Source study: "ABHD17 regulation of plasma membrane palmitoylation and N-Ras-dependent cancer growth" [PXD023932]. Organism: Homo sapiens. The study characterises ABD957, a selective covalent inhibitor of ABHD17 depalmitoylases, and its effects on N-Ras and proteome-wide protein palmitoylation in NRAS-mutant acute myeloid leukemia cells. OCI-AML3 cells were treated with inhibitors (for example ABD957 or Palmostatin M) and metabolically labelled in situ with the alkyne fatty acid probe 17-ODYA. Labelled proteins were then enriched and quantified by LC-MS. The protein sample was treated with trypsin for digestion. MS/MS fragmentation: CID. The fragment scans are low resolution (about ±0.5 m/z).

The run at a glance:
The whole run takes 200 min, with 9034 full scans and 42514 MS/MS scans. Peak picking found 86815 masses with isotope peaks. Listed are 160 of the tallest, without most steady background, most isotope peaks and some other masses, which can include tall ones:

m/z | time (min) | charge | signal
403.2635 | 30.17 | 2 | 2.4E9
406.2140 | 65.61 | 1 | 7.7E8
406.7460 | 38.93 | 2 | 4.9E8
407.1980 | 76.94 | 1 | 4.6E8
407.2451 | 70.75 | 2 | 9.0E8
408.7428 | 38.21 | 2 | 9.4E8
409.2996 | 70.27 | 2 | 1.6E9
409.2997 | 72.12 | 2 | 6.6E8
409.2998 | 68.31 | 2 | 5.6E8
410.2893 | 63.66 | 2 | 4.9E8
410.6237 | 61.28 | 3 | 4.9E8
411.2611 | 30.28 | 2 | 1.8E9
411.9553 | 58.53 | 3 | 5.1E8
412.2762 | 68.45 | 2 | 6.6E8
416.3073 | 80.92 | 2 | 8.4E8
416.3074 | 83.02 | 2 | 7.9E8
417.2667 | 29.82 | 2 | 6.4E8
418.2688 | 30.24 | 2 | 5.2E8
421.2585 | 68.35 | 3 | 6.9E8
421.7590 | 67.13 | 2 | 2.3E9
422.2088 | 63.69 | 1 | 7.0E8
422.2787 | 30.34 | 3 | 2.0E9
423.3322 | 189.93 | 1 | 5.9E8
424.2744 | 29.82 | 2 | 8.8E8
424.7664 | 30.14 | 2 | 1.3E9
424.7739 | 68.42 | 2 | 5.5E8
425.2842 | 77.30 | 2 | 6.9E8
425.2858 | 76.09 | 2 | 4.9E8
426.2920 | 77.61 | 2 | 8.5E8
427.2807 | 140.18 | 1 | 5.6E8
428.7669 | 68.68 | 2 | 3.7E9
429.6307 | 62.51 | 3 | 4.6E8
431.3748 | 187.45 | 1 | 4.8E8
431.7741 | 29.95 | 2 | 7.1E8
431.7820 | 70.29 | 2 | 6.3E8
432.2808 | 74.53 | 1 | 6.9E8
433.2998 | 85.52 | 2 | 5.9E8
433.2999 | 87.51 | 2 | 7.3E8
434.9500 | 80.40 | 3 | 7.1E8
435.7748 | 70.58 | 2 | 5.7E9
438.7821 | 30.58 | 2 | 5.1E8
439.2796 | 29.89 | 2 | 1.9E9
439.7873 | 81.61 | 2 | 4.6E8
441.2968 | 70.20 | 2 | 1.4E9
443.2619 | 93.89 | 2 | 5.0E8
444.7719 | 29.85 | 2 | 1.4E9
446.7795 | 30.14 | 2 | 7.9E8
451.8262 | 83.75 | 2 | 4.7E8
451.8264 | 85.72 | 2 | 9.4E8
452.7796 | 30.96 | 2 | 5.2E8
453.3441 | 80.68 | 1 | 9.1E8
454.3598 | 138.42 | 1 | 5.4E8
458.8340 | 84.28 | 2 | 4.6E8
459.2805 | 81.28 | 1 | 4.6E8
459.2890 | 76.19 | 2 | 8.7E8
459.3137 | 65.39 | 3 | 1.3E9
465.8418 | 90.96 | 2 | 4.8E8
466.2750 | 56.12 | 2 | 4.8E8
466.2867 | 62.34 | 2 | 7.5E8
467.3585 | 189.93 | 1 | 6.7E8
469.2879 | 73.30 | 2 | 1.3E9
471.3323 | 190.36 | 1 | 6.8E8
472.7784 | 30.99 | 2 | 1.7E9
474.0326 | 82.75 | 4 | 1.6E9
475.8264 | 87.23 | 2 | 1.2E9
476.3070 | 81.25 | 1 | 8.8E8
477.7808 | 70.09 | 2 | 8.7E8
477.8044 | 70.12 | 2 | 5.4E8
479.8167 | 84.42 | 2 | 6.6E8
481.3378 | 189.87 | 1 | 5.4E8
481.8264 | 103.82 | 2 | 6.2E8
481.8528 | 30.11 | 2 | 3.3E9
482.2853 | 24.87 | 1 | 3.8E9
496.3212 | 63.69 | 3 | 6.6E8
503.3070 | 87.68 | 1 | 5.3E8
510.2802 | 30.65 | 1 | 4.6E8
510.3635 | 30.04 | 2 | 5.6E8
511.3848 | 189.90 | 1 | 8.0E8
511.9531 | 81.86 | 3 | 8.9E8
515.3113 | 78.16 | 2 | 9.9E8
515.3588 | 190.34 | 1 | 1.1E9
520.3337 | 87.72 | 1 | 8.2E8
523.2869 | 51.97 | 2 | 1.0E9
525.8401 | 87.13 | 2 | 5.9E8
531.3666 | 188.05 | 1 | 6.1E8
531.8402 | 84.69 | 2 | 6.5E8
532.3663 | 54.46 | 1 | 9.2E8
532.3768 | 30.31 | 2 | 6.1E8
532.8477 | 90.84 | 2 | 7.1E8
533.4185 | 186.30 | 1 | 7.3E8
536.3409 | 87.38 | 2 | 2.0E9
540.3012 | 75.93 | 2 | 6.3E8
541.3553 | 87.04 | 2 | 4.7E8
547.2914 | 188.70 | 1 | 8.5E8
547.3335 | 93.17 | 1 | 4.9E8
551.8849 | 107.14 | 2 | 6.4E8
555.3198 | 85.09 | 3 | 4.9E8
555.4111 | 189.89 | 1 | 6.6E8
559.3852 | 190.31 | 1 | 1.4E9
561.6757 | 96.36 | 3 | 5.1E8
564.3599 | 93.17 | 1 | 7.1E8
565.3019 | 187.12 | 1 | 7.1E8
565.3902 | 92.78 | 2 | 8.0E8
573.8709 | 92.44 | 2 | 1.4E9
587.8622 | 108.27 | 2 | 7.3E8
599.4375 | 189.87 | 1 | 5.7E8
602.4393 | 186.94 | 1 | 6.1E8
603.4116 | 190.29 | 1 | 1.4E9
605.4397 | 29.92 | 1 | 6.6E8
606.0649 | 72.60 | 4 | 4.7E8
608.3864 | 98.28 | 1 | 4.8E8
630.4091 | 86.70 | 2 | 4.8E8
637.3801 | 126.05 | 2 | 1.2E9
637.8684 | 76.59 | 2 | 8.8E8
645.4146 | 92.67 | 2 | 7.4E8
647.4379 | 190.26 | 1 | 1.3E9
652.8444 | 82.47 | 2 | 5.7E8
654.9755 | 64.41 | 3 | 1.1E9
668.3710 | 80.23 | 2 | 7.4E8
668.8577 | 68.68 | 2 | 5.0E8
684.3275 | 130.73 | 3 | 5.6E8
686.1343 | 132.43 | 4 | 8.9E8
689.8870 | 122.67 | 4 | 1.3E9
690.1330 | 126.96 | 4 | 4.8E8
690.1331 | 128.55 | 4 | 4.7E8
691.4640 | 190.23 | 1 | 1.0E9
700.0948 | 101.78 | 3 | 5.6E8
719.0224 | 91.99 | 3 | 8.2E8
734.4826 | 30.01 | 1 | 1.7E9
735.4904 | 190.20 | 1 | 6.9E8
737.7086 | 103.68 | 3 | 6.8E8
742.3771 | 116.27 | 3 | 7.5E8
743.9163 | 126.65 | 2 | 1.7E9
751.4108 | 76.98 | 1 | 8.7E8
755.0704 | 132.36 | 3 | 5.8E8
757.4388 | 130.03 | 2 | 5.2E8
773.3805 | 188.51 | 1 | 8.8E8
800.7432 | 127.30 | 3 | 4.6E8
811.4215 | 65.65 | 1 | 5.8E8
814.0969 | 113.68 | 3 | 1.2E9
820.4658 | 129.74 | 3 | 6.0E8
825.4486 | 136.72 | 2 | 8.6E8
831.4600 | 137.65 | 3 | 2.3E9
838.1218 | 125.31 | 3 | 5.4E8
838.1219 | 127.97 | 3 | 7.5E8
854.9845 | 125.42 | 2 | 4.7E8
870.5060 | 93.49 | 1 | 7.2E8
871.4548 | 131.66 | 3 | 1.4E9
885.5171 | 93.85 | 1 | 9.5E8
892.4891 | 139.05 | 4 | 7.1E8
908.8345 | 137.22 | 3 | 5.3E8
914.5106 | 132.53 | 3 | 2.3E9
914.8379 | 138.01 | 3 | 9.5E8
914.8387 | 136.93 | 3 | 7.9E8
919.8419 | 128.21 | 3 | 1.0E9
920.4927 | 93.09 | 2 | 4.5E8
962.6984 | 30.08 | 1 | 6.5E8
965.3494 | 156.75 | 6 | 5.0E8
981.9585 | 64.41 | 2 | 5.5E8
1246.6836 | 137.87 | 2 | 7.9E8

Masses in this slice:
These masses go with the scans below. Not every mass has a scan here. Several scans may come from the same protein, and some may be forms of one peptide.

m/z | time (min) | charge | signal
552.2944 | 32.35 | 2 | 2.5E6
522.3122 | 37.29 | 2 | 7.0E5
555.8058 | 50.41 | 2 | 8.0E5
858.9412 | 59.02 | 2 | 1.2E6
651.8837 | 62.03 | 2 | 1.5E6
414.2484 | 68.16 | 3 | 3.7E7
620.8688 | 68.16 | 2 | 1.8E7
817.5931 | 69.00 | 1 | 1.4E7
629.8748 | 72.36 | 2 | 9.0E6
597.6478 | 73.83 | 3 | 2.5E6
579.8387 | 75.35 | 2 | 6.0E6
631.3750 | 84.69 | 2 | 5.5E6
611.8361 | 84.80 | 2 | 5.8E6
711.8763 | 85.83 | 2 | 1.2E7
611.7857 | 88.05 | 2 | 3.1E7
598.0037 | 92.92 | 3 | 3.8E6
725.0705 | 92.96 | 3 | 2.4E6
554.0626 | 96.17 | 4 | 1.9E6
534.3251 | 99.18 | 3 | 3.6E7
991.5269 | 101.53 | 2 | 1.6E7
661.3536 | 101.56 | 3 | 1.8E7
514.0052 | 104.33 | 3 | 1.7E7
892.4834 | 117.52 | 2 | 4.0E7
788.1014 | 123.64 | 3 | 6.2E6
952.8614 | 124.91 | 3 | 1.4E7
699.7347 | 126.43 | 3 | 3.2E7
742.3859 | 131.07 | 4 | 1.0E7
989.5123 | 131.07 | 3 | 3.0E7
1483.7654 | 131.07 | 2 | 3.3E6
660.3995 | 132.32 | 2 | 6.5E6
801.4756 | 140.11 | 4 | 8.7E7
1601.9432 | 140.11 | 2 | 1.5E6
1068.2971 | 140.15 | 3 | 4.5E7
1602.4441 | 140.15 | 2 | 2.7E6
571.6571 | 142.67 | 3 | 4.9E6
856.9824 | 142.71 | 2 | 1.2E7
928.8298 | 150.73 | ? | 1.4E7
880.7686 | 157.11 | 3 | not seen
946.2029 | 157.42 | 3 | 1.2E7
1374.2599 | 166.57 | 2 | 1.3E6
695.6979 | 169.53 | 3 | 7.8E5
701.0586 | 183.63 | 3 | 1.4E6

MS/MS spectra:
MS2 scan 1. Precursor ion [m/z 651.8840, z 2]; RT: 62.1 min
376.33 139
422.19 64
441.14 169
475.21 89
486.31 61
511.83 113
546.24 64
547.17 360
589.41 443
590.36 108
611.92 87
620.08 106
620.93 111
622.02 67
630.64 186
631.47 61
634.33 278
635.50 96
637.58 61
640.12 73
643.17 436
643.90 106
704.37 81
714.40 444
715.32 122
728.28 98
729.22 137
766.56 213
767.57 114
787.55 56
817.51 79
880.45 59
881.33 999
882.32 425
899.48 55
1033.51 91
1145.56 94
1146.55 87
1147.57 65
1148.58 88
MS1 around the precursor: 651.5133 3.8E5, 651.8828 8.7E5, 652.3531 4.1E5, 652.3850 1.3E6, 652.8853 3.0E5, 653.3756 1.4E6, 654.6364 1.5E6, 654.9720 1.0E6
First choice: LRSEIDNVK[+229.1629] [99%]
Labelled peaks:
376.33,y1
475.21,y2
589.41,y3
704.37,y4
817.51,y5
1033.51,y7
486.31,b4
714.40,b6
899.48,a8
643.17,parent-H2O^2
590.36,y3 M+1
715.32,b6 M+1

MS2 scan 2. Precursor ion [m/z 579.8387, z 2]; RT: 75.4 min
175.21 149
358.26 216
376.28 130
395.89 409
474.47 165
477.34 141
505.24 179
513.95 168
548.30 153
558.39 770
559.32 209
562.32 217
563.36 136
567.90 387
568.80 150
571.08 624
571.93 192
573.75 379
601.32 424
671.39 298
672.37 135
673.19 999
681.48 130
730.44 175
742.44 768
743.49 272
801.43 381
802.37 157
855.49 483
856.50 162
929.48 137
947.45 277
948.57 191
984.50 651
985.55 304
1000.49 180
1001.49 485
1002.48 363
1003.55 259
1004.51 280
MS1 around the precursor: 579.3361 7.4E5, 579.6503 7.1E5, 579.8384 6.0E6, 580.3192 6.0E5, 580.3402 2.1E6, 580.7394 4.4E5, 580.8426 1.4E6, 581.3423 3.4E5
First choice: [+229.1629]-QAELAIER [99%]
Labelled peaks:
175.21,y1
601.32,y5
730.44,y6
801.43,y7
358.26,b1
558.39,b3
671.39,b4
742.44,b5
855.49,b6
984.50,b7
571.08,parent-H2O^2
559.32,b3 M+1
672.37,b4 M+1
743.49,b5 M+1
802.37,y7 M+1
856.50,b6 M+1
985.55,b7 M+1

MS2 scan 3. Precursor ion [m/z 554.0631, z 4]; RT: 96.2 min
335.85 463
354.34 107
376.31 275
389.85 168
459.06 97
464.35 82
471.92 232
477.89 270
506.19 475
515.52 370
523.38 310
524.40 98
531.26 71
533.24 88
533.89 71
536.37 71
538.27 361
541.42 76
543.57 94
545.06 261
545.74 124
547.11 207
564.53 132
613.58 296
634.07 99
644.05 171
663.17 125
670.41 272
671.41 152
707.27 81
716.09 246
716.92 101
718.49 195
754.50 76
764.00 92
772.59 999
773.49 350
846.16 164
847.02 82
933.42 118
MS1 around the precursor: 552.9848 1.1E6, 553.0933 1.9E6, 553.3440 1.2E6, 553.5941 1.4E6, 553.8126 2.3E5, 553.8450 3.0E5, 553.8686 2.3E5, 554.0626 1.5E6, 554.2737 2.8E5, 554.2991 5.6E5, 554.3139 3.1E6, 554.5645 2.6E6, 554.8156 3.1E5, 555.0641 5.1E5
First choice: [+229.1629]-IINHAAGSHGVSGIFM[+15.9949]K[+229.1629] [99%]
Labelled peaks:
376.31,y1
523.38,y2
670.41,y3
335.85,y3^2
464.35,y6^2
718.49,y12^2
354.34,b4^2
389.85,b5^2
644.05,b11^2
716.09,b13^2
477.89,b13^3
772.59,b14^2
515.52,b14^3
846.16,b15^2
564.53,b15^3
613.58,b16^3
524.40,y2 M+1
671.41,y3 M+1

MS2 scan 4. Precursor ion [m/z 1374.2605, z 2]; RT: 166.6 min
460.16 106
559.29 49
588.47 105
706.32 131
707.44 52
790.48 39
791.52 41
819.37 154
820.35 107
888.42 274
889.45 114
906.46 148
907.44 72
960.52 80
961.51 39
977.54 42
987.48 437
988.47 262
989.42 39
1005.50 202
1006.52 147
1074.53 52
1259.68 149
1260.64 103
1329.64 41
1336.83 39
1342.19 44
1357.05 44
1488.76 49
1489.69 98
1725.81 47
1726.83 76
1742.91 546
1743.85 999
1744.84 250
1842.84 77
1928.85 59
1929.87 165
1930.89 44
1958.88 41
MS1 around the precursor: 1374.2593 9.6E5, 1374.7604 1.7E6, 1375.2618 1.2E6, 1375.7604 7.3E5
First choice: [+229.1629]-DDVFLSVPC[+57.0215]ILGQNGISDLVK[+229.1629] [99%]
Labelled peaks:
588.47,y3
790.48,y5
960.52,y7
1259.68,y10
1742.91,y14
460.16,b2
559.29,b3
706.32,b4
819.37,b5
906.46,b6
1005.50,b7
1488.76,b11
1725.81,y14-NH3
888.42,b6-H2O
987.48,b7-H2O
791.52,a5
977.54,a7
707.44,b4 M+1
889.45,b6-H2O M+1
907.44,b6 M+1
961.51,y7 M+1
988.47,b7-H2O M+1
1006.52,b7 M+1
1260.64,y10 M+1

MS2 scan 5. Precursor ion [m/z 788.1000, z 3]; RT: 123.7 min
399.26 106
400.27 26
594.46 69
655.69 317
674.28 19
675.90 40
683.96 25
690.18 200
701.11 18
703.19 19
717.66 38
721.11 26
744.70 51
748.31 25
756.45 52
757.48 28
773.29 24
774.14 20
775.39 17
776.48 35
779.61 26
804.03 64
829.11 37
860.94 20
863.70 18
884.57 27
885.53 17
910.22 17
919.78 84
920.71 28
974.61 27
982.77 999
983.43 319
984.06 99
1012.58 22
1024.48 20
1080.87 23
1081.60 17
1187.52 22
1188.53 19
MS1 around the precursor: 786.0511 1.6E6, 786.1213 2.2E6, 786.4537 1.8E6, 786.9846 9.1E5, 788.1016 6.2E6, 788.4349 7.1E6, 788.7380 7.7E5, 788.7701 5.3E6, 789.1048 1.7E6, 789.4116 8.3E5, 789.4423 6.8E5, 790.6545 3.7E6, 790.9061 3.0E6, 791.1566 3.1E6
First choice: [+229.1629]-YPSYGLNYYQQK[+229.1629]PVAL [99%]
Labelled peaks:
399.26,y4
756.45,y5
884.57,y6
1012.58,y7
1024.48,b7
1187.52,b8
594.46,b8^2
675.90,b9^2
804.03,b11^2
982.77,b12^2
1080.87,b14^2
400.27,y4 M+1
757.48,y5 M+1
885.53,y6 M+1
1188.53,b8 M+1

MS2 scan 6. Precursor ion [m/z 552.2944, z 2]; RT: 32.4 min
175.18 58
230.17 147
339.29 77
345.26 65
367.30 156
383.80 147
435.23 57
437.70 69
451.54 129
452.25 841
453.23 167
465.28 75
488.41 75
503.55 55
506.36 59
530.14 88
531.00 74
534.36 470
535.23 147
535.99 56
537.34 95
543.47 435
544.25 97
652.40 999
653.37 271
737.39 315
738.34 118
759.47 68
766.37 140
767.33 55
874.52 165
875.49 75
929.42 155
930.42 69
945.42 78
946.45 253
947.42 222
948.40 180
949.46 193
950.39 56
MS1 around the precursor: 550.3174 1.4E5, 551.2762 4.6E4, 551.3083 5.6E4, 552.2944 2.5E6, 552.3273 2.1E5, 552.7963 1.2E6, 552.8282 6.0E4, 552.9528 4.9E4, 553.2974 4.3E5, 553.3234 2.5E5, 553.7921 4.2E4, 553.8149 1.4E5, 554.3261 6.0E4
First choice: [+229.1629]-HGLDNYR [95%]
Labelled peaks:
175.18,y1
452.25,y3
737.39,y6
367.30,b1
537.34,b3
652.40,b4
766.37,b5
383.80,b5^2
929.42,b6
465.28,b6^2
435.23,y3-NH3
339.29,a1
543.47,parent-H2O^2
453.23,y3 M+1
653.37,b4 M+1
738.34,y6 M+1
767.33,b5 M+1
930.42,b6 M+1

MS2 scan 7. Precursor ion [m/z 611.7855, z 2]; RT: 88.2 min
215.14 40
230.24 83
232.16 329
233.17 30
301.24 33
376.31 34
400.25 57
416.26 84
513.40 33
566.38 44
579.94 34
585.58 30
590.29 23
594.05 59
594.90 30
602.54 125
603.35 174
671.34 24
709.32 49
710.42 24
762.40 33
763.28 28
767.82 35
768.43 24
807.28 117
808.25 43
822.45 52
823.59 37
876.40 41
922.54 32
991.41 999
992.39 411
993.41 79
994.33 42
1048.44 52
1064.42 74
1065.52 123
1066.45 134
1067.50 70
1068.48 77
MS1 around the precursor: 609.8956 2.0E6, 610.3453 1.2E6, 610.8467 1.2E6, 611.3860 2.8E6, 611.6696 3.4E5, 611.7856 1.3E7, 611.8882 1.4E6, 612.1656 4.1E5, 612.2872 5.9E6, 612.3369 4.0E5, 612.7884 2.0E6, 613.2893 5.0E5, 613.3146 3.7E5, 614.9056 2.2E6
First choice: [+229.1629]-WWC[+57.0215]NDGR [99%]
Labelled peaks:
232.16,y2
807.28,y6
416.26,b1
762.40,b3
876.40,b4
991.41,b5
1048.44,b6
215.14,y2-NH3
808.25,y6 M+1
992.39,b5 M+1

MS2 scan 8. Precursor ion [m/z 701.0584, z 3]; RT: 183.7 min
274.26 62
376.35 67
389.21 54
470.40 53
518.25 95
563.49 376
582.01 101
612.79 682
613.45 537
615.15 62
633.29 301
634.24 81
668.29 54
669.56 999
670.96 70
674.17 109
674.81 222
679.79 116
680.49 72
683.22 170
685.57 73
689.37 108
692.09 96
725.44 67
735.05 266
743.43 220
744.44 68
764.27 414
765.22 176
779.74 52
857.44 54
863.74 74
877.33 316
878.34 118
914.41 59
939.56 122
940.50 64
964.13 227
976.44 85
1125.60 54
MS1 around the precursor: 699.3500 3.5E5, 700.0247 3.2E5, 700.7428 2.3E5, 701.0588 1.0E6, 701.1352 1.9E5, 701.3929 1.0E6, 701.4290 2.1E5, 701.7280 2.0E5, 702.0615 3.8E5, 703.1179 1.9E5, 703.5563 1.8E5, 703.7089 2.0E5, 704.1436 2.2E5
First choice: [+229.1629]-SLLSLPVWVLMDEDVR [99%]
Labelled peaks:
274.26,y2
389.21,y3
518.25,y4
633.29,y5
764.27,y6
877.33,y7
976.44,y8
582.01,y9^2
679.79,y11^2
779.74,y13^2
743.43,b5
939.56,b7
470.40,b7^2
1125.60,b8
563.49,b8^2
612.79,b9^2
669.56,b10^2
735.05,b11^2
857.44,b13^2
914.41,b14^2
964.13,b15^2
615.15,y5-H2O
670.96,y11-H2O^2
725.44,b5-H2O
634.24,y5 M+1
744.44,b5 M+1
765.22,y6 M+1
878.34,y7 M+1
940.50,b7 M+1

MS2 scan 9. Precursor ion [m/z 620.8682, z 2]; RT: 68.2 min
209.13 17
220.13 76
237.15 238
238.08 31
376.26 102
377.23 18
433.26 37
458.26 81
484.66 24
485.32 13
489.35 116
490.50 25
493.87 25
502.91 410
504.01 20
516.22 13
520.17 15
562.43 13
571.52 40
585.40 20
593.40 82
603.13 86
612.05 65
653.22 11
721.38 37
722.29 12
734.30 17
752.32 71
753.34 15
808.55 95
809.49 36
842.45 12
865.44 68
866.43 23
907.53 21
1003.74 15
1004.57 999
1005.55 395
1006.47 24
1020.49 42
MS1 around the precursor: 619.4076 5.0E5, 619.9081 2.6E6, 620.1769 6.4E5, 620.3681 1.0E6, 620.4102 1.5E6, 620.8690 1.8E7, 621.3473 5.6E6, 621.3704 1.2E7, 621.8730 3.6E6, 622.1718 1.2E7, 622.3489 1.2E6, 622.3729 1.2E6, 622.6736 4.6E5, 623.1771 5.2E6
First choice: VHPVSTMIK[+229.1629] [99%]
Labelled peaks:
376.26,y1
489.35,y2
721.38,y4
808.55,y5
907.53,y6
1004.57,y7
502.91,y7^2
571.52,y8^2
237.15,b2
433.26,b4
752.32,b7
865.44,b8
493.87,y7-H2O^2
220.13,b2-NH3
209.13,a2
593.40,a6
612.05,parent-H2O^2
377.23,y1 M+1
490.50,y2 M+1
722.29,y4 M+1
753.34,b7 M+1
809.49,y5 M+1
866.43,b8 M+1
1005.55,y7 M+1

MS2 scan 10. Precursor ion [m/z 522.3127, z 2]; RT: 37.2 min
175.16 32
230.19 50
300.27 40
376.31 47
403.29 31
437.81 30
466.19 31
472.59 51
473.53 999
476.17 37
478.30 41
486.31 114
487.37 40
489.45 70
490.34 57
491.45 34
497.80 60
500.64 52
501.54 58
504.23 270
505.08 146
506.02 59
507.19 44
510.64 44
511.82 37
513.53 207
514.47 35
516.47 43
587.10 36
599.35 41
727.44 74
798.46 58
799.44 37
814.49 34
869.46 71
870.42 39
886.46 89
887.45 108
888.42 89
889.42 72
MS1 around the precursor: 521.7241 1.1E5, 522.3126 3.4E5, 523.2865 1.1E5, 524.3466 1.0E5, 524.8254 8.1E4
First choice: [+229.1629]-GAQIQAAR [90%]
Labelled peaks:
175.16,y1
486.31,b3
599.35,b4
727.44,b5
798.46,b6
869.46,b7
513.53,parent-H2O^2
487.37,b3 M+1
799.44,b6 M+1
870.42,b7 M+1

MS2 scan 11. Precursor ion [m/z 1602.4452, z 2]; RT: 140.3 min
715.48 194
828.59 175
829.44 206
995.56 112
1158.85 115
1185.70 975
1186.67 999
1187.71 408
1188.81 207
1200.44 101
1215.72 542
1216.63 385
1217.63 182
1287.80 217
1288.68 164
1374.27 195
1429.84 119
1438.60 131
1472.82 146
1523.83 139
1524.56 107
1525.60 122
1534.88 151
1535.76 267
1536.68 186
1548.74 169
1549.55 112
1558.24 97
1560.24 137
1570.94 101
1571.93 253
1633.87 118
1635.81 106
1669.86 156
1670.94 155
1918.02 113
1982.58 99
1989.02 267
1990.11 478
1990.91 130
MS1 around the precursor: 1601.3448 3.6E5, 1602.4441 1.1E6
First choice: [+229.1629]-VETGVLK[+229.1629]PGMVVTFAPVNVTTEVK[+229.1629] isolated at M+1 [90%]
Labelled peaks:
1215.72,y9
1534.88,y12
1633.87,y13
715.48,b5
828.59,b6
1185.70,b7
1216.63,y9 M+1

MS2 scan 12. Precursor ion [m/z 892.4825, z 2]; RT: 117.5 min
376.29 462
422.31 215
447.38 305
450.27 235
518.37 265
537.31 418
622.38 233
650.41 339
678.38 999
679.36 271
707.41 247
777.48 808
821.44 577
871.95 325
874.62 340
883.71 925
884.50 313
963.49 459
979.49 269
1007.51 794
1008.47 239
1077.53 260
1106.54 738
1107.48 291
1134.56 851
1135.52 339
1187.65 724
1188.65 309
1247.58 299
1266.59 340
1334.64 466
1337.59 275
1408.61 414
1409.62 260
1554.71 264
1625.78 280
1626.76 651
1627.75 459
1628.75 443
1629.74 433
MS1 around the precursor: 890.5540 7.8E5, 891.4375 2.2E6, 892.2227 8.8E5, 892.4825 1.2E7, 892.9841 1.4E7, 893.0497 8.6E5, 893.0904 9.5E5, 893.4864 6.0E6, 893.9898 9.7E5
First choice: [+229.1629]-GYSLGNWVC[+57.0215]AAK[+229.1629] [99%]
Labelled peaks:
376.29,y1
447.38,y2
518.37,y3
678.38,y4
777.48,y5
963.49,y6
1077.53,y7
1134.56,y8
1247.58,y9
1334.64,y10
450.27,b2
537.31,b3
650.41,b4
707.41,b5
821.44,b6
1007.51,b7
1106.54,b8
1266.59,b9
1337.59,b10
1408.61,b11
422.31,a2
622.38,a4
979.49,a7
883.71,parent-H2O^2
1008.47,b7 M+1
1107.48,b8 M+1
1135.52,y8 M+1
1409.62,b11 M+1

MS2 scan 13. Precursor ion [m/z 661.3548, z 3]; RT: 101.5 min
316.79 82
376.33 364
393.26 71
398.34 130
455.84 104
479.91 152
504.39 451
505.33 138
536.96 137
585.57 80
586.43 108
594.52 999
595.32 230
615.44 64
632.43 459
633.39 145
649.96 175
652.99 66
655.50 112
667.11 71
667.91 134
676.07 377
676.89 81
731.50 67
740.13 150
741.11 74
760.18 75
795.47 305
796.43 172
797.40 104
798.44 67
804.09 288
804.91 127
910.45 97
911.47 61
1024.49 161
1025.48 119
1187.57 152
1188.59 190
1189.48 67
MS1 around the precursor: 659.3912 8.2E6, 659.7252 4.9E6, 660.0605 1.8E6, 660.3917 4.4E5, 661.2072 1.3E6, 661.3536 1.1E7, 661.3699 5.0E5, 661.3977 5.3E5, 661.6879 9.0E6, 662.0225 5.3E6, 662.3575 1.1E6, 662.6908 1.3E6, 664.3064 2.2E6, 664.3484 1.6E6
Against scan 5, the neutral mass is about 380.24 Da lighter. Shared peaks include scan 5's b7, b8, b8^2, b9^2 and b11^2. Moved by the same mass: that scan's y5 to 376.33 (y1 here), y6 to 504.39 (y2 here), y7 to 632.43 (y3 here).
First choice: [+229.1629]-YPSYGLNYYQQK[+229.1629] [99%]
Labelled peaks:
376.33,y1
504.39,y2
632.43,y3
316.79,y3^2
795.47,y4
398.34,y4^2
479.91,y5^2
536.96,y6^2
393.26,b1
910.45,b6
455.84,b6^2
1024.49,b7
1187.57,b8
594.52,b8^2
676.07,b9^2
740.13,b10^2
804.09,b11^2
615.44,y3-NH3
667.11,b9-H2O^2
655.50,parent-H2O^3
505.33,y2 M+1
633.39,y3 M+1
796.43,y4 M+1
911.47,b6 M+1
1025.48,b7 M+1

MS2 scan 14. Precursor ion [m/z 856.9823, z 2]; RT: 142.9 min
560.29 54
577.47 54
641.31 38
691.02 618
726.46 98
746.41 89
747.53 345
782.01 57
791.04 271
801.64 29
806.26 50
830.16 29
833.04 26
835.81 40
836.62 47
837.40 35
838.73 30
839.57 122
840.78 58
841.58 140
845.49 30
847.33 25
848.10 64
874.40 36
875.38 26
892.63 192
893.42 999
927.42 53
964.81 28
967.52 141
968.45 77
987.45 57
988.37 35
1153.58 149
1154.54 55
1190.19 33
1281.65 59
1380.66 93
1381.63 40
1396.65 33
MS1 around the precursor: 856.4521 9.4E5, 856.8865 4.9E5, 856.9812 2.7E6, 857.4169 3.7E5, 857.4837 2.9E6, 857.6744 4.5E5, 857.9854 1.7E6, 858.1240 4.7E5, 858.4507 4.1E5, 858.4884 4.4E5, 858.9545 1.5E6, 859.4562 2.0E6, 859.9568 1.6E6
First choice: [+229.1629]-SPAQILQWQVLSN [99%]
Labelled peaks:
560.29,y5
746.41,y6
874.40,y7
987.45,y8
1396.65,y12
726.46,b5
839.57,b6
967.52,b7
1153.58,b8
1380.66,b10
848.10,parent-H2O^2
875.38,y7 M+1
968.45,b7 M+1
988.37,y8 M+1
1154.54,b8 M+1
1381.63,b10 M+1

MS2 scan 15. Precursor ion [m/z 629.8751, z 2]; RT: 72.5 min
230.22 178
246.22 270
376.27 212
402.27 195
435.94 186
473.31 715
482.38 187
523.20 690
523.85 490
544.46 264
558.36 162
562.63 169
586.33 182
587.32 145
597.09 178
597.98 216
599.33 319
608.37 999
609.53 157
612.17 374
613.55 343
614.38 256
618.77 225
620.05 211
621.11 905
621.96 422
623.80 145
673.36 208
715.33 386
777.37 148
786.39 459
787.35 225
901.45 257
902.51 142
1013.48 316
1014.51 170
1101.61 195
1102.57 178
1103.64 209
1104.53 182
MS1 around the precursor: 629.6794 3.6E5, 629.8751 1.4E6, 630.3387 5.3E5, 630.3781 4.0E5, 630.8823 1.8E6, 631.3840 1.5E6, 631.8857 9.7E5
First choice: [+229.1629]-ENIEAPK[+229.1629] [95%]
Labelled peaks:
376.27,y1
473.31,y2
544.46,y3
673.36,y4
586.33,b3
715.33,b4
558.36,a3
786.39,y5 or b5
621.11,parent-H2O^2

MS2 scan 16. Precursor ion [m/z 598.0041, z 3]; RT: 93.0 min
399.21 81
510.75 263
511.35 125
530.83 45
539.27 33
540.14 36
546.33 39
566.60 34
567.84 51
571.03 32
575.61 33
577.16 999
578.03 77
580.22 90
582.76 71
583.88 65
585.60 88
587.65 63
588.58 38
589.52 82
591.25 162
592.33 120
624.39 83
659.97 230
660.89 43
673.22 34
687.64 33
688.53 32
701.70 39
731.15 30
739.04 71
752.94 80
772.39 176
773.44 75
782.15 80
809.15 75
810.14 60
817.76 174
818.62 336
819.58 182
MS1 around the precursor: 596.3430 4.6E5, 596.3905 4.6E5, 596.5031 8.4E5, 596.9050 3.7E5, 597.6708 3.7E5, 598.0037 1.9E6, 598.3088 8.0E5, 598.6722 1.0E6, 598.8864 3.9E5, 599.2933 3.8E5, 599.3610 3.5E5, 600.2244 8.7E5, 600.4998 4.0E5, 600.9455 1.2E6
First choice: [+229.1629]-C[+57.0215]K[+229.1629]GTDVQAWIR [99%]
Labelled peaks:
772.39,y6
510.75,b5^2
624.39,b7^2
659.97,b8^2
752.94,b9^2
773.44,y6 M+1

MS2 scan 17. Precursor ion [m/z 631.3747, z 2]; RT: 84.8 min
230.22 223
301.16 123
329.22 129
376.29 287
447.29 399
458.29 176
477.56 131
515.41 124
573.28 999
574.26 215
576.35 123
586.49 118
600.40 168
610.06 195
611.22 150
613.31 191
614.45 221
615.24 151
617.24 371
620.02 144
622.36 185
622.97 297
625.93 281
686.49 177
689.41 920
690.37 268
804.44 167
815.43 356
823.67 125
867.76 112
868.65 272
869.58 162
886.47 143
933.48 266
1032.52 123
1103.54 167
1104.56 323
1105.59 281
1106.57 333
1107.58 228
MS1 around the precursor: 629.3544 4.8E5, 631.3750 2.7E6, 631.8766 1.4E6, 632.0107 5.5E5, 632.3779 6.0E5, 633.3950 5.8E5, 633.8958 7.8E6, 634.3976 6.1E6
First choice: [+229.1629]-VEDLEAK[+229.1629] [99%]
Labelled peaks:
376.29,y1
447.29,y2
576.35,y3
689.41,y4
804.44,y5
933.48,y6
329.22,b1
458.29,b2
573.28,b3
686.49,b4
815.43,b5
886.47,b6
301.16,a1
622.36,parent-H2O^2
574.26,b3 M+1
690.37,y4 M+1

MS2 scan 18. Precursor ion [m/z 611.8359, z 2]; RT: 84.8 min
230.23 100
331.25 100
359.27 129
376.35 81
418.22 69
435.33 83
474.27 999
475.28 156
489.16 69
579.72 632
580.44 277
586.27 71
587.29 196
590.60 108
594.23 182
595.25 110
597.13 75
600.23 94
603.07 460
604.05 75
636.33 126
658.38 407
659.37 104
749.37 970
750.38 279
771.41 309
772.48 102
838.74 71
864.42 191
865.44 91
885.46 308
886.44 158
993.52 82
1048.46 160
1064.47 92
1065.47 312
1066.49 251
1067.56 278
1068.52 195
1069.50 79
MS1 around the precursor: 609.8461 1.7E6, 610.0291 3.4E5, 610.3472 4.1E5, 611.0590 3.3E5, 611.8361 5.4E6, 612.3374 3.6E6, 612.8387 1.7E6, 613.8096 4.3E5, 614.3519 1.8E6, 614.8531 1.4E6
First choice: [+229.1629]-EDIALNYR [99%]
Labelled peaks:
636.33,y5
749.37,y6
864.42,y7
359.27,b1
474.27,b2
587.29,b3
658.38,b4
771.41,b5
885.46,b6
1048.46,b7
331.25,a1
603.07,parent-H2O^2
475.28,b2 M+1
659.37,b4 M+1
750.38,y6 M+1
772.48,b5 M+1
865.44,y7 M+1
886.44,b6 M+1

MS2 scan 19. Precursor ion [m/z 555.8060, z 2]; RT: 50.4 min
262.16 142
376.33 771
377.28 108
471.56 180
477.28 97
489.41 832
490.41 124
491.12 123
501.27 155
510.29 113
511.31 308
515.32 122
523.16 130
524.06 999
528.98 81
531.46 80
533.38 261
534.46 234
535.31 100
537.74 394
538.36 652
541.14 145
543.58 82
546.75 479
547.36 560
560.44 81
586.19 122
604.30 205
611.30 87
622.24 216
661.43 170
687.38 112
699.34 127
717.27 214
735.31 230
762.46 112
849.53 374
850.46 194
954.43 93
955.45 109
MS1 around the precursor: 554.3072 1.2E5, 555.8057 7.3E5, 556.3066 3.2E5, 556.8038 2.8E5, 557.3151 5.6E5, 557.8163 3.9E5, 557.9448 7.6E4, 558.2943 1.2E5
First choice: TC[+57.0215]STTALK[+229.1629] [99%]
Labelled peaks:
376.33,y1
489.41,y2
560.44,y3
661.43,y4
762.46,y5
849.53,y6
262.16,b2
622.24,b6
735.31,b7
604.30,b6-H2O
717.27,b7-H2O
546.75,parent-H2O^2
377.28,y1 M+1
490.41,y2 M+1
850.46,y6 M+1

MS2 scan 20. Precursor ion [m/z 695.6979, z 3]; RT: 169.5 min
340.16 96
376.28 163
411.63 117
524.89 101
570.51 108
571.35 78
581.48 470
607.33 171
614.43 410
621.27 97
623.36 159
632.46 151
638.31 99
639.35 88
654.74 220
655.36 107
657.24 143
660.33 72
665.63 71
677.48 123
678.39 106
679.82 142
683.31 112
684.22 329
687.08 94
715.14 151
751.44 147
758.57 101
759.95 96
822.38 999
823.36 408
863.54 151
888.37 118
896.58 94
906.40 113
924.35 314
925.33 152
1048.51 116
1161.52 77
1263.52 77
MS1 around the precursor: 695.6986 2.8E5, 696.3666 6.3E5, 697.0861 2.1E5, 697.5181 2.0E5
First choice: [+229.1629]-FNFLAPELPAVSEFSTS [90%]
Labelled peaks:
657.24,y6
924.35,y9
1263.52,y12
638.31,b3
751.44,b4
376.28,b4^2
822.38,b5
1048.51,b7
524.89,b7^2
1161.52,b8
581.48,b8^2
665.63,b10^2
715.14,b11^2
758.57,b12^2
896.58,b14^2
906.40,y9-H2O
823.36,b5 M+1
925.33,y9 M+1

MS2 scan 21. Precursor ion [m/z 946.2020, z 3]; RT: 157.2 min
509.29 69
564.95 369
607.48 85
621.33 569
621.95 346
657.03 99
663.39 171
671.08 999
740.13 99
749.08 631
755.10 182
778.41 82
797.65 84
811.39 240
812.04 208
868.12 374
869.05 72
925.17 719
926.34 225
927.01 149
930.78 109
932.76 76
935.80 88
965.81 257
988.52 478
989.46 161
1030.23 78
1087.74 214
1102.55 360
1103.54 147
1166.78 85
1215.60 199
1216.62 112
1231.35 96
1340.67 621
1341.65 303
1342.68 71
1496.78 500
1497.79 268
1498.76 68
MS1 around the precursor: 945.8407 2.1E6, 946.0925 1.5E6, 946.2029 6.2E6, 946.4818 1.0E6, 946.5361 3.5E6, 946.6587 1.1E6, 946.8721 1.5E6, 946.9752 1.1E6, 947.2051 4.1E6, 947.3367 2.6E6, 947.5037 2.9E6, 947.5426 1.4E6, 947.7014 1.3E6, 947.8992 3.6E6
First choice: [+229.1629]-IDHLSFGELVPAIINPLDGTEK[+229.1629] [99%]
Labelled peaks:
663.39,y4
778.41,y5
988.52,y7
1102.55,y8
1215.60,y9
1496.78,y12
749.08,y12^2
564.95,b8^2
621.33,b9^2
1340.67,b10
671.08,b10^2
755.10,b12^2
811.39,b13^2
868.12,b14^2
925.17,b15^2
1030.23,b17^2
1087.74,b18^2
1166.78,b20^2
1231.35,b21^2
989.46,y7 M+1
1103.54,y8 M+1
1216.62,y9 M+1
1341.65,b10 M+1
1497.79,y12 M+1

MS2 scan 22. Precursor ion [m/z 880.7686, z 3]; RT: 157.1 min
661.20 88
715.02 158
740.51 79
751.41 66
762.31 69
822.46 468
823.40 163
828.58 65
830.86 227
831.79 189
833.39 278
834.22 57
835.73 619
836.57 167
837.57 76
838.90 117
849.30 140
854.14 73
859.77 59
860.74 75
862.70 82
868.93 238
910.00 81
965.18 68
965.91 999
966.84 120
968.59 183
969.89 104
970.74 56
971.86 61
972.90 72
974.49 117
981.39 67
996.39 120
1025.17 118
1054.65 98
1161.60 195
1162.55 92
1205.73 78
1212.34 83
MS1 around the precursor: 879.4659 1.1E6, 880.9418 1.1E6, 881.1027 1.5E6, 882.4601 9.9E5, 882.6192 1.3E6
Against scan 20, this peptide measures about 555.21 Da heavier. The peaks in common include that scan's b4, b5, b8 and b11^2. Moved by the same mass: scan 20's y6 to 1212.34 (y11 here).
First choice: [+229.1629]-FNFLAPELPAVSEFSTSETMGH [90%]
Labelled peaks:
661.20,y6
762.31,y7
849.30,y8
996.39,y9
1212.34,y11
740.51,y14^2
910.00,y17^2
751.41,b4
822.46,b5
1161.60,b8
715.02,b11^2
1025.17,b17-H2O^2
1205.73,b20-H2O^2
823.40,b5 M+1
1162.55,b8 M+1

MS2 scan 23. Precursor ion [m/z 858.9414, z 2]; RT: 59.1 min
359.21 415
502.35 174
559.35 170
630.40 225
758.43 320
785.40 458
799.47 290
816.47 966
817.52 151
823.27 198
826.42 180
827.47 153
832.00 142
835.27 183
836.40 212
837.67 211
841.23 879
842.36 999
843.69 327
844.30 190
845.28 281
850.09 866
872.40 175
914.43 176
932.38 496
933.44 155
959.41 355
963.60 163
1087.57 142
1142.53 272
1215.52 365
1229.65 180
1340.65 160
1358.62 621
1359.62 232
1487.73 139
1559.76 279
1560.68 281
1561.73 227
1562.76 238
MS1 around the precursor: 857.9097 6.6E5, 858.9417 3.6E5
First choice: [+229.1629]-GSQGAQSSPLSEPSR [99%]
Labelled peaks:
359.21,y3
785.40,y7
872.40,y8
959.41,y9
1087.57,y10
1215.52,y12
502.35,b3
559.35,b4
630.40,b5
758.43,b6
845.28,b7
932.38,b8
1142.53,b10
1229.65,b11
1358.62,b12
914.43,b8-H2O
1340.65,b12-H2O
850.09,parent-H2O^2
933.44,b8 M+1
1359.62,b12 M+1

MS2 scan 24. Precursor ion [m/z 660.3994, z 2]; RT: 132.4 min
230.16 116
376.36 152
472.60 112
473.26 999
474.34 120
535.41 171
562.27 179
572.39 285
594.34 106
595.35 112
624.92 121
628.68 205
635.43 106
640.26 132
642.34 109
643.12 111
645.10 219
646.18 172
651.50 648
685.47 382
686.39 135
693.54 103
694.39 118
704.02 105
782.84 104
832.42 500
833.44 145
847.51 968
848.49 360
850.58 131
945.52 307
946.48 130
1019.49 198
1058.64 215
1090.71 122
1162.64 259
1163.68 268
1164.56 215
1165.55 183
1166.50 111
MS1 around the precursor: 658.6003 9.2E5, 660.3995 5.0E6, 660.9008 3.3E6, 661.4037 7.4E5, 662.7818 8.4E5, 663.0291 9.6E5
First choice: [+229.1629]-AGDVIFLLSR [99%]
Labelled peaks:
635.43,y5
847.51,y7
1019.49,y9
473.26,b3
572.39,b4
685.47,b5
832.42,b6
945.52,b7
1058.64,b8
651.50,parent-H2O^2
474.34,b3 M+1
686.39,b5 M+1
833.44,b6 M+1
848.49,y7 M+1
946.48,b7 M+1

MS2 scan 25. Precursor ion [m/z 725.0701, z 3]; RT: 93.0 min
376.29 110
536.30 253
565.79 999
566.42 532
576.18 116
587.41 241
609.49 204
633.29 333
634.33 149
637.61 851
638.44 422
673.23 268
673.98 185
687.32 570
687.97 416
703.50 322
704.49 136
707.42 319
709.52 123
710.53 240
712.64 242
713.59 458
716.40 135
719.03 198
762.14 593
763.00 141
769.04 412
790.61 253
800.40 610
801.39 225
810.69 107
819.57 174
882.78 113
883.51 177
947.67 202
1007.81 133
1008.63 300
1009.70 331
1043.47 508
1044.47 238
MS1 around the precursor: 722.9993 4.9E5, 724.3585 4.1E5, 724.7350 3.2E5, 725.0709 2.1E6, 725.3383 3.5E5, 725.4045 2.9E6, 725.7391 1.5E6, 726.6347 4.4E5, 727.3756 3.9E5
First choice: [+229.1629]-K[+229.1629]PSPFDSGVYTC[+57.0215]K[+229.1629] [99%]
Labelled peaks:
376.29,y1
536.30,y2
800.40,y4
1043.47,y7
587.41,b1
565.79,b6^2
609.49,b7^2
687.32,b9^2
769.04,b10^2
819.57,b11^2
719.03,parent-H2O^3
801.39,y4 M+1
1044.47,y7 M+1

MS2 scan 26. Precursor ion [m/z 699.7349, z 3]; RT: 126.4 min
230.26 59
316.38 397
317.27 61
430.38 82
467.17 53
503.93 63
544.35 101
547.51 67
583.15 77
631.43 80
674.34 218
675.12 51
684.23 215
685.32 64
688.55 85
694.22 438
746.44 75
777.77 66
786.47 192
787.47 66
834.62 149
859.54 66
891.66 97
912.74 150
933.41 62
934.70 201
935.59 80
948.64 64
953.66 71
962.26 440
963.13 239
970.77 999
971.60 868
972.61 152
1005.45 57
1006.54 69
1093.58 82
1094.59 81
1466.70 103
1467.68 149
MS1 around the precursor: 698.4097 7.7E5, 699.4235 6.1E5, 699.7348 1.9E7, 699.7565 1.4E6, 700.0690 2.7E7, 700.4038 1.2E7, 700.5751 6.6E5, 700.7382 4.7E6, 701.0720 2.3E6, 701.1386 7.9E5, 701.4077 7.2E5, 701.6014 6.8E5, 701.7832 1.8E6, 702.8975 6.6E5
First choice: [+229.1629]-SLNNQFASFIDK[+229.1629]VR [99%]
Labelled peaks:
631.43,y3
316.38,y3^2
746.44,y4
859.54,y5
1006.54,y6
503.93,y6^2
1093.58,y7
547.51,y7^2
583.15,y8^2
777.77,y11^2
834.62,y12^2
544.35,b3
786.47,b5
933.41,b6
1466.70,b11
912.74,b12^2
962.26,b13^2
430.38,y5^2 or b2
787.47,b5 M+1

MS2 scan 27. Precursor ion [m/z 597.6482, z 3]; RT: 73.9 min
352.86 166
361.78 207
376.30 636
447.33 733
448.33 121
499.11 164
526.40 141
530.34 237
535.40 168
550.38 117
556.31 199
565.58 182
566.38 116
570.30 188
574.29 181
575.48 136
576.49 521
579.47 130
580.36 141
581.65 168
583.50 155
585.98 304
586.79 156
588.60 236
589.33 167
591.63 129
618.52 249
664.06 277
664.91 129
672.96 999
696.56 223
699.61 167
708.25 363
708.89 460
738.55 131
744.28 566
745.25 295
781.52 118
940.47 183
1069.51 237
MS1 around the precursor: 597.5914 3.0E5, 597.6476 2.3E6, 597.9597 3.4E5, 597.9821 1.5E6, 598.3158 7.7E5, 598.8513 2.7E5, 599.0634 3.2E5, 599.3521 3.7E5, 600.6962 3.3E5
First choice: DNGIRPSSLEQM[+15.9949]AK[+229.1629] [99%]
Labelled peaks:
376.30,y1
447.33,y2
570.30,y8^2
618.52,y9^2
696.56,y10^2
781.52,y12^2
556.31,b5
940.47,b9
1069.51,b10
535.40,b10^2
672.96,b12^2
708.25,b13^2
664.06,b12-H2O^2
361.78,y4^2 or b7-H2O^2
526.40,y7^2 or b10-H2O^2
591.63,parent-H2O^3
448.33,y2 M+1

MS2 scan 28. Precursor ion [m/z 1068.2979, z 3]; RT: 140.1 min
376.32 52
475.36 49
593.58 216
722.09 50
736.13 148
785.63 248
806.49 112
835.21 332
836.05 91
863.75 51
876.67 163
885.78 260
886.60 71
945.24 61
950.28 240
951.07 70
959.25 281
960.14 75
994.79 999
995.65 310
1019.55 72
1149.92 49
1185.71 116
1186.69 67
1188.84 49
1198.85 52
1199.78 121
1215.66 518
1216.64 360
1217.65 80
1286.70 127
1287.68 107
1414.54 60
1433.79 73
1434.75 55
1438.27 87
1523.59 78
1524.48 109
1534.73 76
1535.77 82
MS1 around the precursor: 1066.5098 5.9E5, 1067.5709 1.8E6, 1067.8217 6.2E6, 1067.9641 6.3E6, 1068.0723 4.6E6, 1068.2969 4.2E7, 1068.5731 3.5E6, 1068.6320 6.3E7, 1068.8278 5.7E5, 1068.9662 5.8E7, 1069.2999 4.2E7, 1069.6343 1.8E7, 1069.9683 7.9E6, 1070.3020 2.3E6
First choice: [+229.1629]-VETGVLK[+229.1629]PGMVVTFAPVNVTTEVK[+229.1629] [99%]
Labelled peaks:
376.32,y1
475.36,y2
806.49,y5
1019.55,y7
1215.66,y9
1286.70,y10
1433.79,y11
1534.73,y12
1438.27,y23^2
1185.71,b7
593.58,b7^2
736.13,b10^2
785.63,b11^2
835.21,b12^2
885.78,b13^2
959.25,b14^2
994.79,b15^2
1149.92,b18^2
1414.54,b23^2
876.67,b13-H2O^2
950.28,b14-H2O^2
1186.69,b7 M+1
1216.64,y9 M+1
1287.68,y10 M+1
1434.75,y11 M+1
1535.77,y12 M+1

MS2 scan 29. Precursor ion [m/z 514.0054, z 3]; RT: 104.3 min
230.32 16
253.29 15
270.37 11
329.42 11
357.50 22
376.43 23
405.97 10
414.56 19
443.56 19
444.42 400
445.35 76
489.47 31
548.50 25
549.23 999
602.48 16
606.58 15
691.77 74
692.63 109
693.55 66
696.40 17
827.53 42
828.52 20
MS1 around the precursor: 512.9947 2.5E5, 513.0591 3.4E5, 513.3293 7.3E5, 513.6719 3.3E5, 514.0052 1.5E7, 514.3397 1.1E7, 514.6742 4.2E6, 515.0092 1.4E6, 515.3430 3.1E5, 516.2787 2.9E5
First choice: [+229.1629]-VDIRPQLLK[+229.1629] [99%]
Labelled peaks:
376.43,y1
489.47,y2
827.53,y5
549.23,y7^2
444.42,b2
445.35,b2 M+1
828.52,y5 M+1

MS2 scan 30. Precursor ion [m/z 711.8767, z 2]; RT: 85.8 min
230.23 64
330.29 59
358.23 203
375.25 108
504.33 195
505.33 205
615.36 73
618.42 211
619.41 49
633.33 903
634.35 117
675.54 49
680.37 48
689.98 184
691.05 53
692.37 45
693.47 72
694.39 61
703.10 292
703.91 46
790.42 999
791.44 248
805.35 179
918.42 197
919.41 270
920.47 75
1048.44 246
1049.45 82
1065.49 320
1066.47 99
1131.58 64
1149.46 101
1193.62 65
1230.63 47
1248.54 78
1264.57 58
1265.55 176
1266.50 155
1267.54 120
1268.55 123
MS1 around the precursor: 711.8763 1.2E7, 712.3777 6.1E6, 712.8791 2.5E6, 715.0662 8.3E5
First choice: [+229.1629]-QM[+15.9949]NGNQEK[+229.1629] [90%]
Labelled peaks:
633.33,y3
1065.49,y7
358.23,b1
790.42,b5
615.36,y3-H2O
1048.44,y7-NH3
330.29,a1
505.33,y2 or b2
918.42,b6 or y6
703.10,parent-H2O^2
634.35,y3 M+1
791.44,b5 M+1
1049.45,y7-NH3 M+1
1066.47,y7 M+1

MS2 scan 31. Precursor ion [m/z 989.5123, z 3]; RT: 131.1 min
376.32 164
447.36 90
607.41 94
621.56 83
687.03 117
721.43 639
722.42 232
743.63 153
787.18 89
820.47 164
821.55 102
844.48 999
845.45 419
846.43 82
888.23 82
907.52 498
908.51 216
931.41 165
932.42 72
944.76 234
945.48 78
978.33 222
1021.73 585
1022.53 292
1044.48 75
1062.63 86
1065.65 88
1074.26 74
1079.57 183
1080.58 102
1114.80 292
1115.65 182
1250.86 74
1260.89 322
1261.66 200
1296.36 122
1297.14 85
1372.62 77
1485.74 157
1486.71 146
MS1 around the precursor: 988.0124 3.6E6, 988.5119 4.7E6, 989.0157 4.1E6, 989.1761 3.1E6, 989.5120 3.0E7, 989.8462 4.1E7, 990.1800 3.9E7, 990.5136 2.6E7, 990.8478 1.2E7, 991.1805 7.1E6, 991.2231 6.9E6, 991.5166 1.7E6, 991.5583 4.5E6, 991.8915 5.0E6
First choice: [+229.1629]-NLC[+57.0215]NIPC[+57.0215]SALLSSDITASVNC[+57.0215]AK[+229.1629] [99%]
Labelled peaks:
376.32,y1
447.36,y2
607.41,y3
721.43,y4
820.47,y5
907.52,y6
1079.57,y8
844.48,b5
1372.62,b10
687.03,b10^2
1485.74,b11
743.63,b11^2
787.18,b12^2
888.23,b14^2
944.76,b15^2
1074.26,b18^2
1260.89,b21^2
1296.36,b22^2
1021.73,b17-H2O^2
1114.80,b19-H2O^2
722.42,y4 M+1
821.55,y5 M+1
845.45,b5 M+1
908.51,y6 M+1
1080.58,y8 M+1
1486.71,b11 M+1

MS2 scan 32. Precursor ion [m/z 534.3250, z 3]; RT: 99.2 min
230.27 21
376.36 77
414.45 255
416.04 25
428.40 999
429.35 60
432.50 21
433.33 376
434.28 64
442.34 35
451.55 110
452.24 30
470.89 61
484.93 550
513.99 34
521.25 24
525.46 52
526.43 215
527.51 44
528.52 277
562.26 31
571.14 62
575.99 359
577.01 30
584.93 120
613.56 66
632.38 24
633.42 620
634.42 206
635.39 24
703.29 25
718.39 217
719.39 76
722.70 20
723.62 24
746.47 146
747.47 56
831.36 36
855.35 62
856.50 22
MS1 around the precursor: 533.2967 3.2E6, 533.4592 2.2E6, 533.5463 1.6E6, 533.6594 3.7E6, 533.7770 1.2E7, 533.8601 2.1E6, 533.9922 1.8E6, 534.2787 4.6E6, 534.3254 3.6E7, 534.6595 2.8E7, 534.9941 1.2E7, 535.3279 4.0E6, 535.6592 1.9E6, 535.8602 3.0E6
First choice: [+229.1629]-VAGNFHITVGK[+229.1629] [99%]
Labelled peaks:
433.33,y2
633.42,y4
746.47,y5
442.34,y6^2
718.39,b5
855.35,b6
428.40,b6^2
484.93,b7^2
584.93,b9^2
613.56,b10^2
526.43,b8-H2O^2
575.99,b9-H2O^2
528.52,parent-H2O^3
434.28,y2 M+1
634.42,y4 M+1
719.39,b5 M+1
747.47,y5 M+1
856.50,b6 M+1

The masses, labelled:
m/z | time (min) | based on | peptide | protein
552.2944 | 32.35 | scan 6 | [+229.1629]-HGLDNYR | LYZ of Gallus gallus, a contaminant
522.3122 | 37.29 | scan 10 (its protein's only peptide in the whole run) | [+229.1629]-GAQIQAAR | ABRAXAS1 (rests on one peptide)
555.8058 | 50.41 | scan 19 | TC[+57.0215]STTALK[+229.1629] | HP1BP3
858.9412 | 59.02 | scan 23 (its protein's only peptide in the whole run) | [+229.1629]-GSQGAQSSPLSEPSR | WBP1L (rests on one peptide)
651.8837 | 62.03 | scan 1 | LRSEIDNVK[+229.1629] | KRT1 (or a close relative), a contaminant
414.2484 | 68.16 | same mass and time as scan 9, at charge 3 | VHPVSTMIK[+229.1629] | LDHA
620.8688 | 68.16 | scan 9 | VHPVSTMIK[+229.1629] | LDHA
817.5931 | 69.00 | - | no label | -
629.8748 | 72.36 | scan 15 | [+229.1629]-ENIEAPK[+229.1629] | MYBPH
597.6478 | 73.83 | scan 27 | DNGIRPSSLEQM[+15.9949]AK[+229.1629] | HADHB
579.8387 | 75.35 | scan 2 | [+229.1629]-QAELAIER | PI4K2A
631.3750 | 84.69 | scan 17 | [+229.1629]-VEDLEAK[+229.1629] | MYBPH
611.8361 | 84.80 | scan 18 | [+229.1629]-EDIALNYR | NCF4
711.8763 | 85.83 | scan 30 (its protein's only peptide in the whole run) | [+229.1629]-QM[+15.9949]NGNQEK[+229.1629] | PARD3 (rests on one peptide)
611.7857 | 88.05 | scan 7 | [+229.1629]-WWC[+57.0215]NDGR | LYZ of Gallus gallus, a contaminant
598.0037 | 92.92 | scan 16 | [+229.1629]-C[+57.0215]K[+229.1629]GTDVQAWIR | LYZ of Gallus gallus, a contaminant
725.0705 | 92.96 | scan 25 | [+229.1629]-K[+229.1629]PSPFDSGVYTC[+57.0215]K[+229.1629] | MYBPH
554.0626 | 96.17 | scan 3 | [+229.1629]-IINHAAGSHGVSGIFM[+15.9949]K[+229.1629] | ERGIC2
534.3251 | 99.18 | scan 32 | [+229.1629]-VAGNFHITVGK[+229.1629] | ERGIC2
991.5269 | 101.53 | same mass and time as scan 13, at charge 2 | [+229.1629]-YPSYGLNYYQQK[+229.1629] | CSN3 of Bos taurus, a contaminant
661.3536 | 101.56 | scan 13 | [+229.1629]-YPSYGLNYYQQK[+229.1629] | CSN3 of Bos taurus, a contaminant
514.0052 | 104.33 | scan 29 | [+229.1629]-VDIRPQLLK[+229.1629] | HP1BP3
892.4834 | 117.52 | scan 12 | [+229.1629]-GYSLGNWVC[+57.0215]AAK[+229.1629] | LYZ of Gallus gallus, a contaminant
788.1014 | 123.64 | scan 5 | [+229.1629]-YPSYGLNYYQQK[+229.1629]PVAL | CSN3 of Bos taurus, a contaminant
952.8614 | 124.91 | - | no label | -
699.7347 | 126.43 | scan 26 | [+229.1629]-SLNNQFASFIDK[+229.1629]VR | KRT1 (or a close relative), a contaminant
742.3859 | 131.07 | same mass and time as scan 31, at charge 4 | [+229.1629]-NLC[+57.0215]NIPC[+57.0215]SALLSSDITASVNC[+57.0215]AK[+229.1629] | LYZ of Gallus gallus, a contaminant
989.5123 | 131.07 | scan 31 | [+229.1629]-NLC[+57.0215]NIPC[+57.0215]SALLSSDITASVNC[+57.0215]AK[+229.1629] | LYZ of Gallus gallus, a contaminant
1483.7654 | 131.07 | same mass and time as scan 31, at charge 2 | [+229.1629]-NLC[+57.0215]NIPC[+57.0215]SALLSSDITASVNC[+57.0215]AK[+229.1629] | LYZ of Gallus gallus, a contaminant
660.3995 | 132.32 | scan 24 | [+229.1629]-AGDVIFLLSR | NCF4
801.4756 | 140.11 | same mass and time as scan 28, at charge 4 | [+229.1629]-VETGVLK[+229.1629]PGMVVTFAPVNVTTEVK[+229.1629] | EEF1A1 (or a close relative)
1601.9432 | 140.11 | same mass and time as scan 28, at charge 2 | [+229.1629]-VETGVLK[+229.1629]PGMVVTFAPVNVTTEVK[+229.1629] | EEF1A1 (or a close relative)
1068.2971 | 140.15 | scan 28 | [+229.1629]-VETGVLK[+229.1629]PGMVVTFAPVNVTTEVK[+229.1629] | EEF1A1 (or a close relative)
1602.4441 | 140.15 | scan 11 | [+229.1629]-VETGVLK[+229.1629]PGMVVTFAPVNVTTEVK[+229.1629] isolated at M+1 | EEF1A1 (or a close relative)
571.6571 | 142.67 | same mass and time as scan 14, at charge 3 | [+229.1629]-SPAQILQWQVLSN | CSN3 of Bos taurus, a contaminant
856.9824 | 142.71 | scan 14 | [+229.1629]-SPAQILQWQVLSN | CSN3 of Bos taurus, a contaminant
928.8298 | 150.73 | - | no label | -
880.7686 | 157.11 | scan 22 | [+229.1629]-FNFLAPELPAVSEFSTSETMGH | HADHB
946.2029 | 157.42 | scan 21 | [+229.1629]-IDHLSFGELVPAIINPLDGTEK[+229.1629] | ERGIC2
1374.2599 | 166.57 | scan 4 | [+229.1629]-DDVFLSVPC[+57.0215]ILGQNGISDLVK[+229.1629] | LDHA
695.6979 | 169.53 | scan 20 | [+229.1629]-FNFLAPELPAVSEFSTS | HADHB
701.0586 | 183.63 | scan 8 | [+229.1629]-SLLSLPVWVLMDEDVR | NCF4

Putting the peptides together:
- Scans 1 and 26: 2 peptides of Keratin, type II cytoskeletal 1 (KRT1, P04264), a common contaminant. These scans cover residues 186-199 and 408-416 of its 644 residues.
- Scans 3, 21 and 32: 3 peptides of Endoplasmic reticulum-Golgi intermediate compartment protein 2 (ERGIC2, Q96RQ1). These scans cover residues 181-191, 217-238 and 278-294 of its 377 residues.
- Scans 4 and 9: 2 peptides of L-lactate dehydrogenase A chain (LDHA, P00338). These scans cover residues 270-278 and 285-305 of its 332 residues.
- Scans 5, 13 and 14: 3 peptides of Kappa-casein (CSN3, P02668, Bos taurus), a common contaminant. These scans cover residues 56-71 and 90-102 of its 190 residues.
- Scans 6, 7, 12, 16 and 31: 5 peptides of Lysozyme C (LYZ, P00698, Gallus gallus), a common contaminant. These scans cover residues 33-51, 80-86, 92-114 and 133-143 of its 147 residues.
- Scans 8, 18 and 24: 3 peptides of Neutrophil cytosol factor 4 (NCF4, Q15080). These scans cover residues 115-130, 193-202 and 281-288 of its 339 residues.
- Scans 15, 17 and 25: 3 peptides of Myosin-binding protein H (MYBPH, Q13203). These scans cover residues 167-173, 250-256 and 443-455 of its 477 residues.
- Scans 19 and 29: 2 peptides of Heterochromatin protein 1-binding protein 3 (HP1BP3, Q5SSJ5). These scans cover residues 294-302 and 358-365 of its 553 residues.
- Scans 20, 22 and 27: 3 peptides of Trifunctional enzyme subunit beta, mitochondrial (HADHB, P55084). These scans cover residues 204-225 and 278-291 of its 474 residues.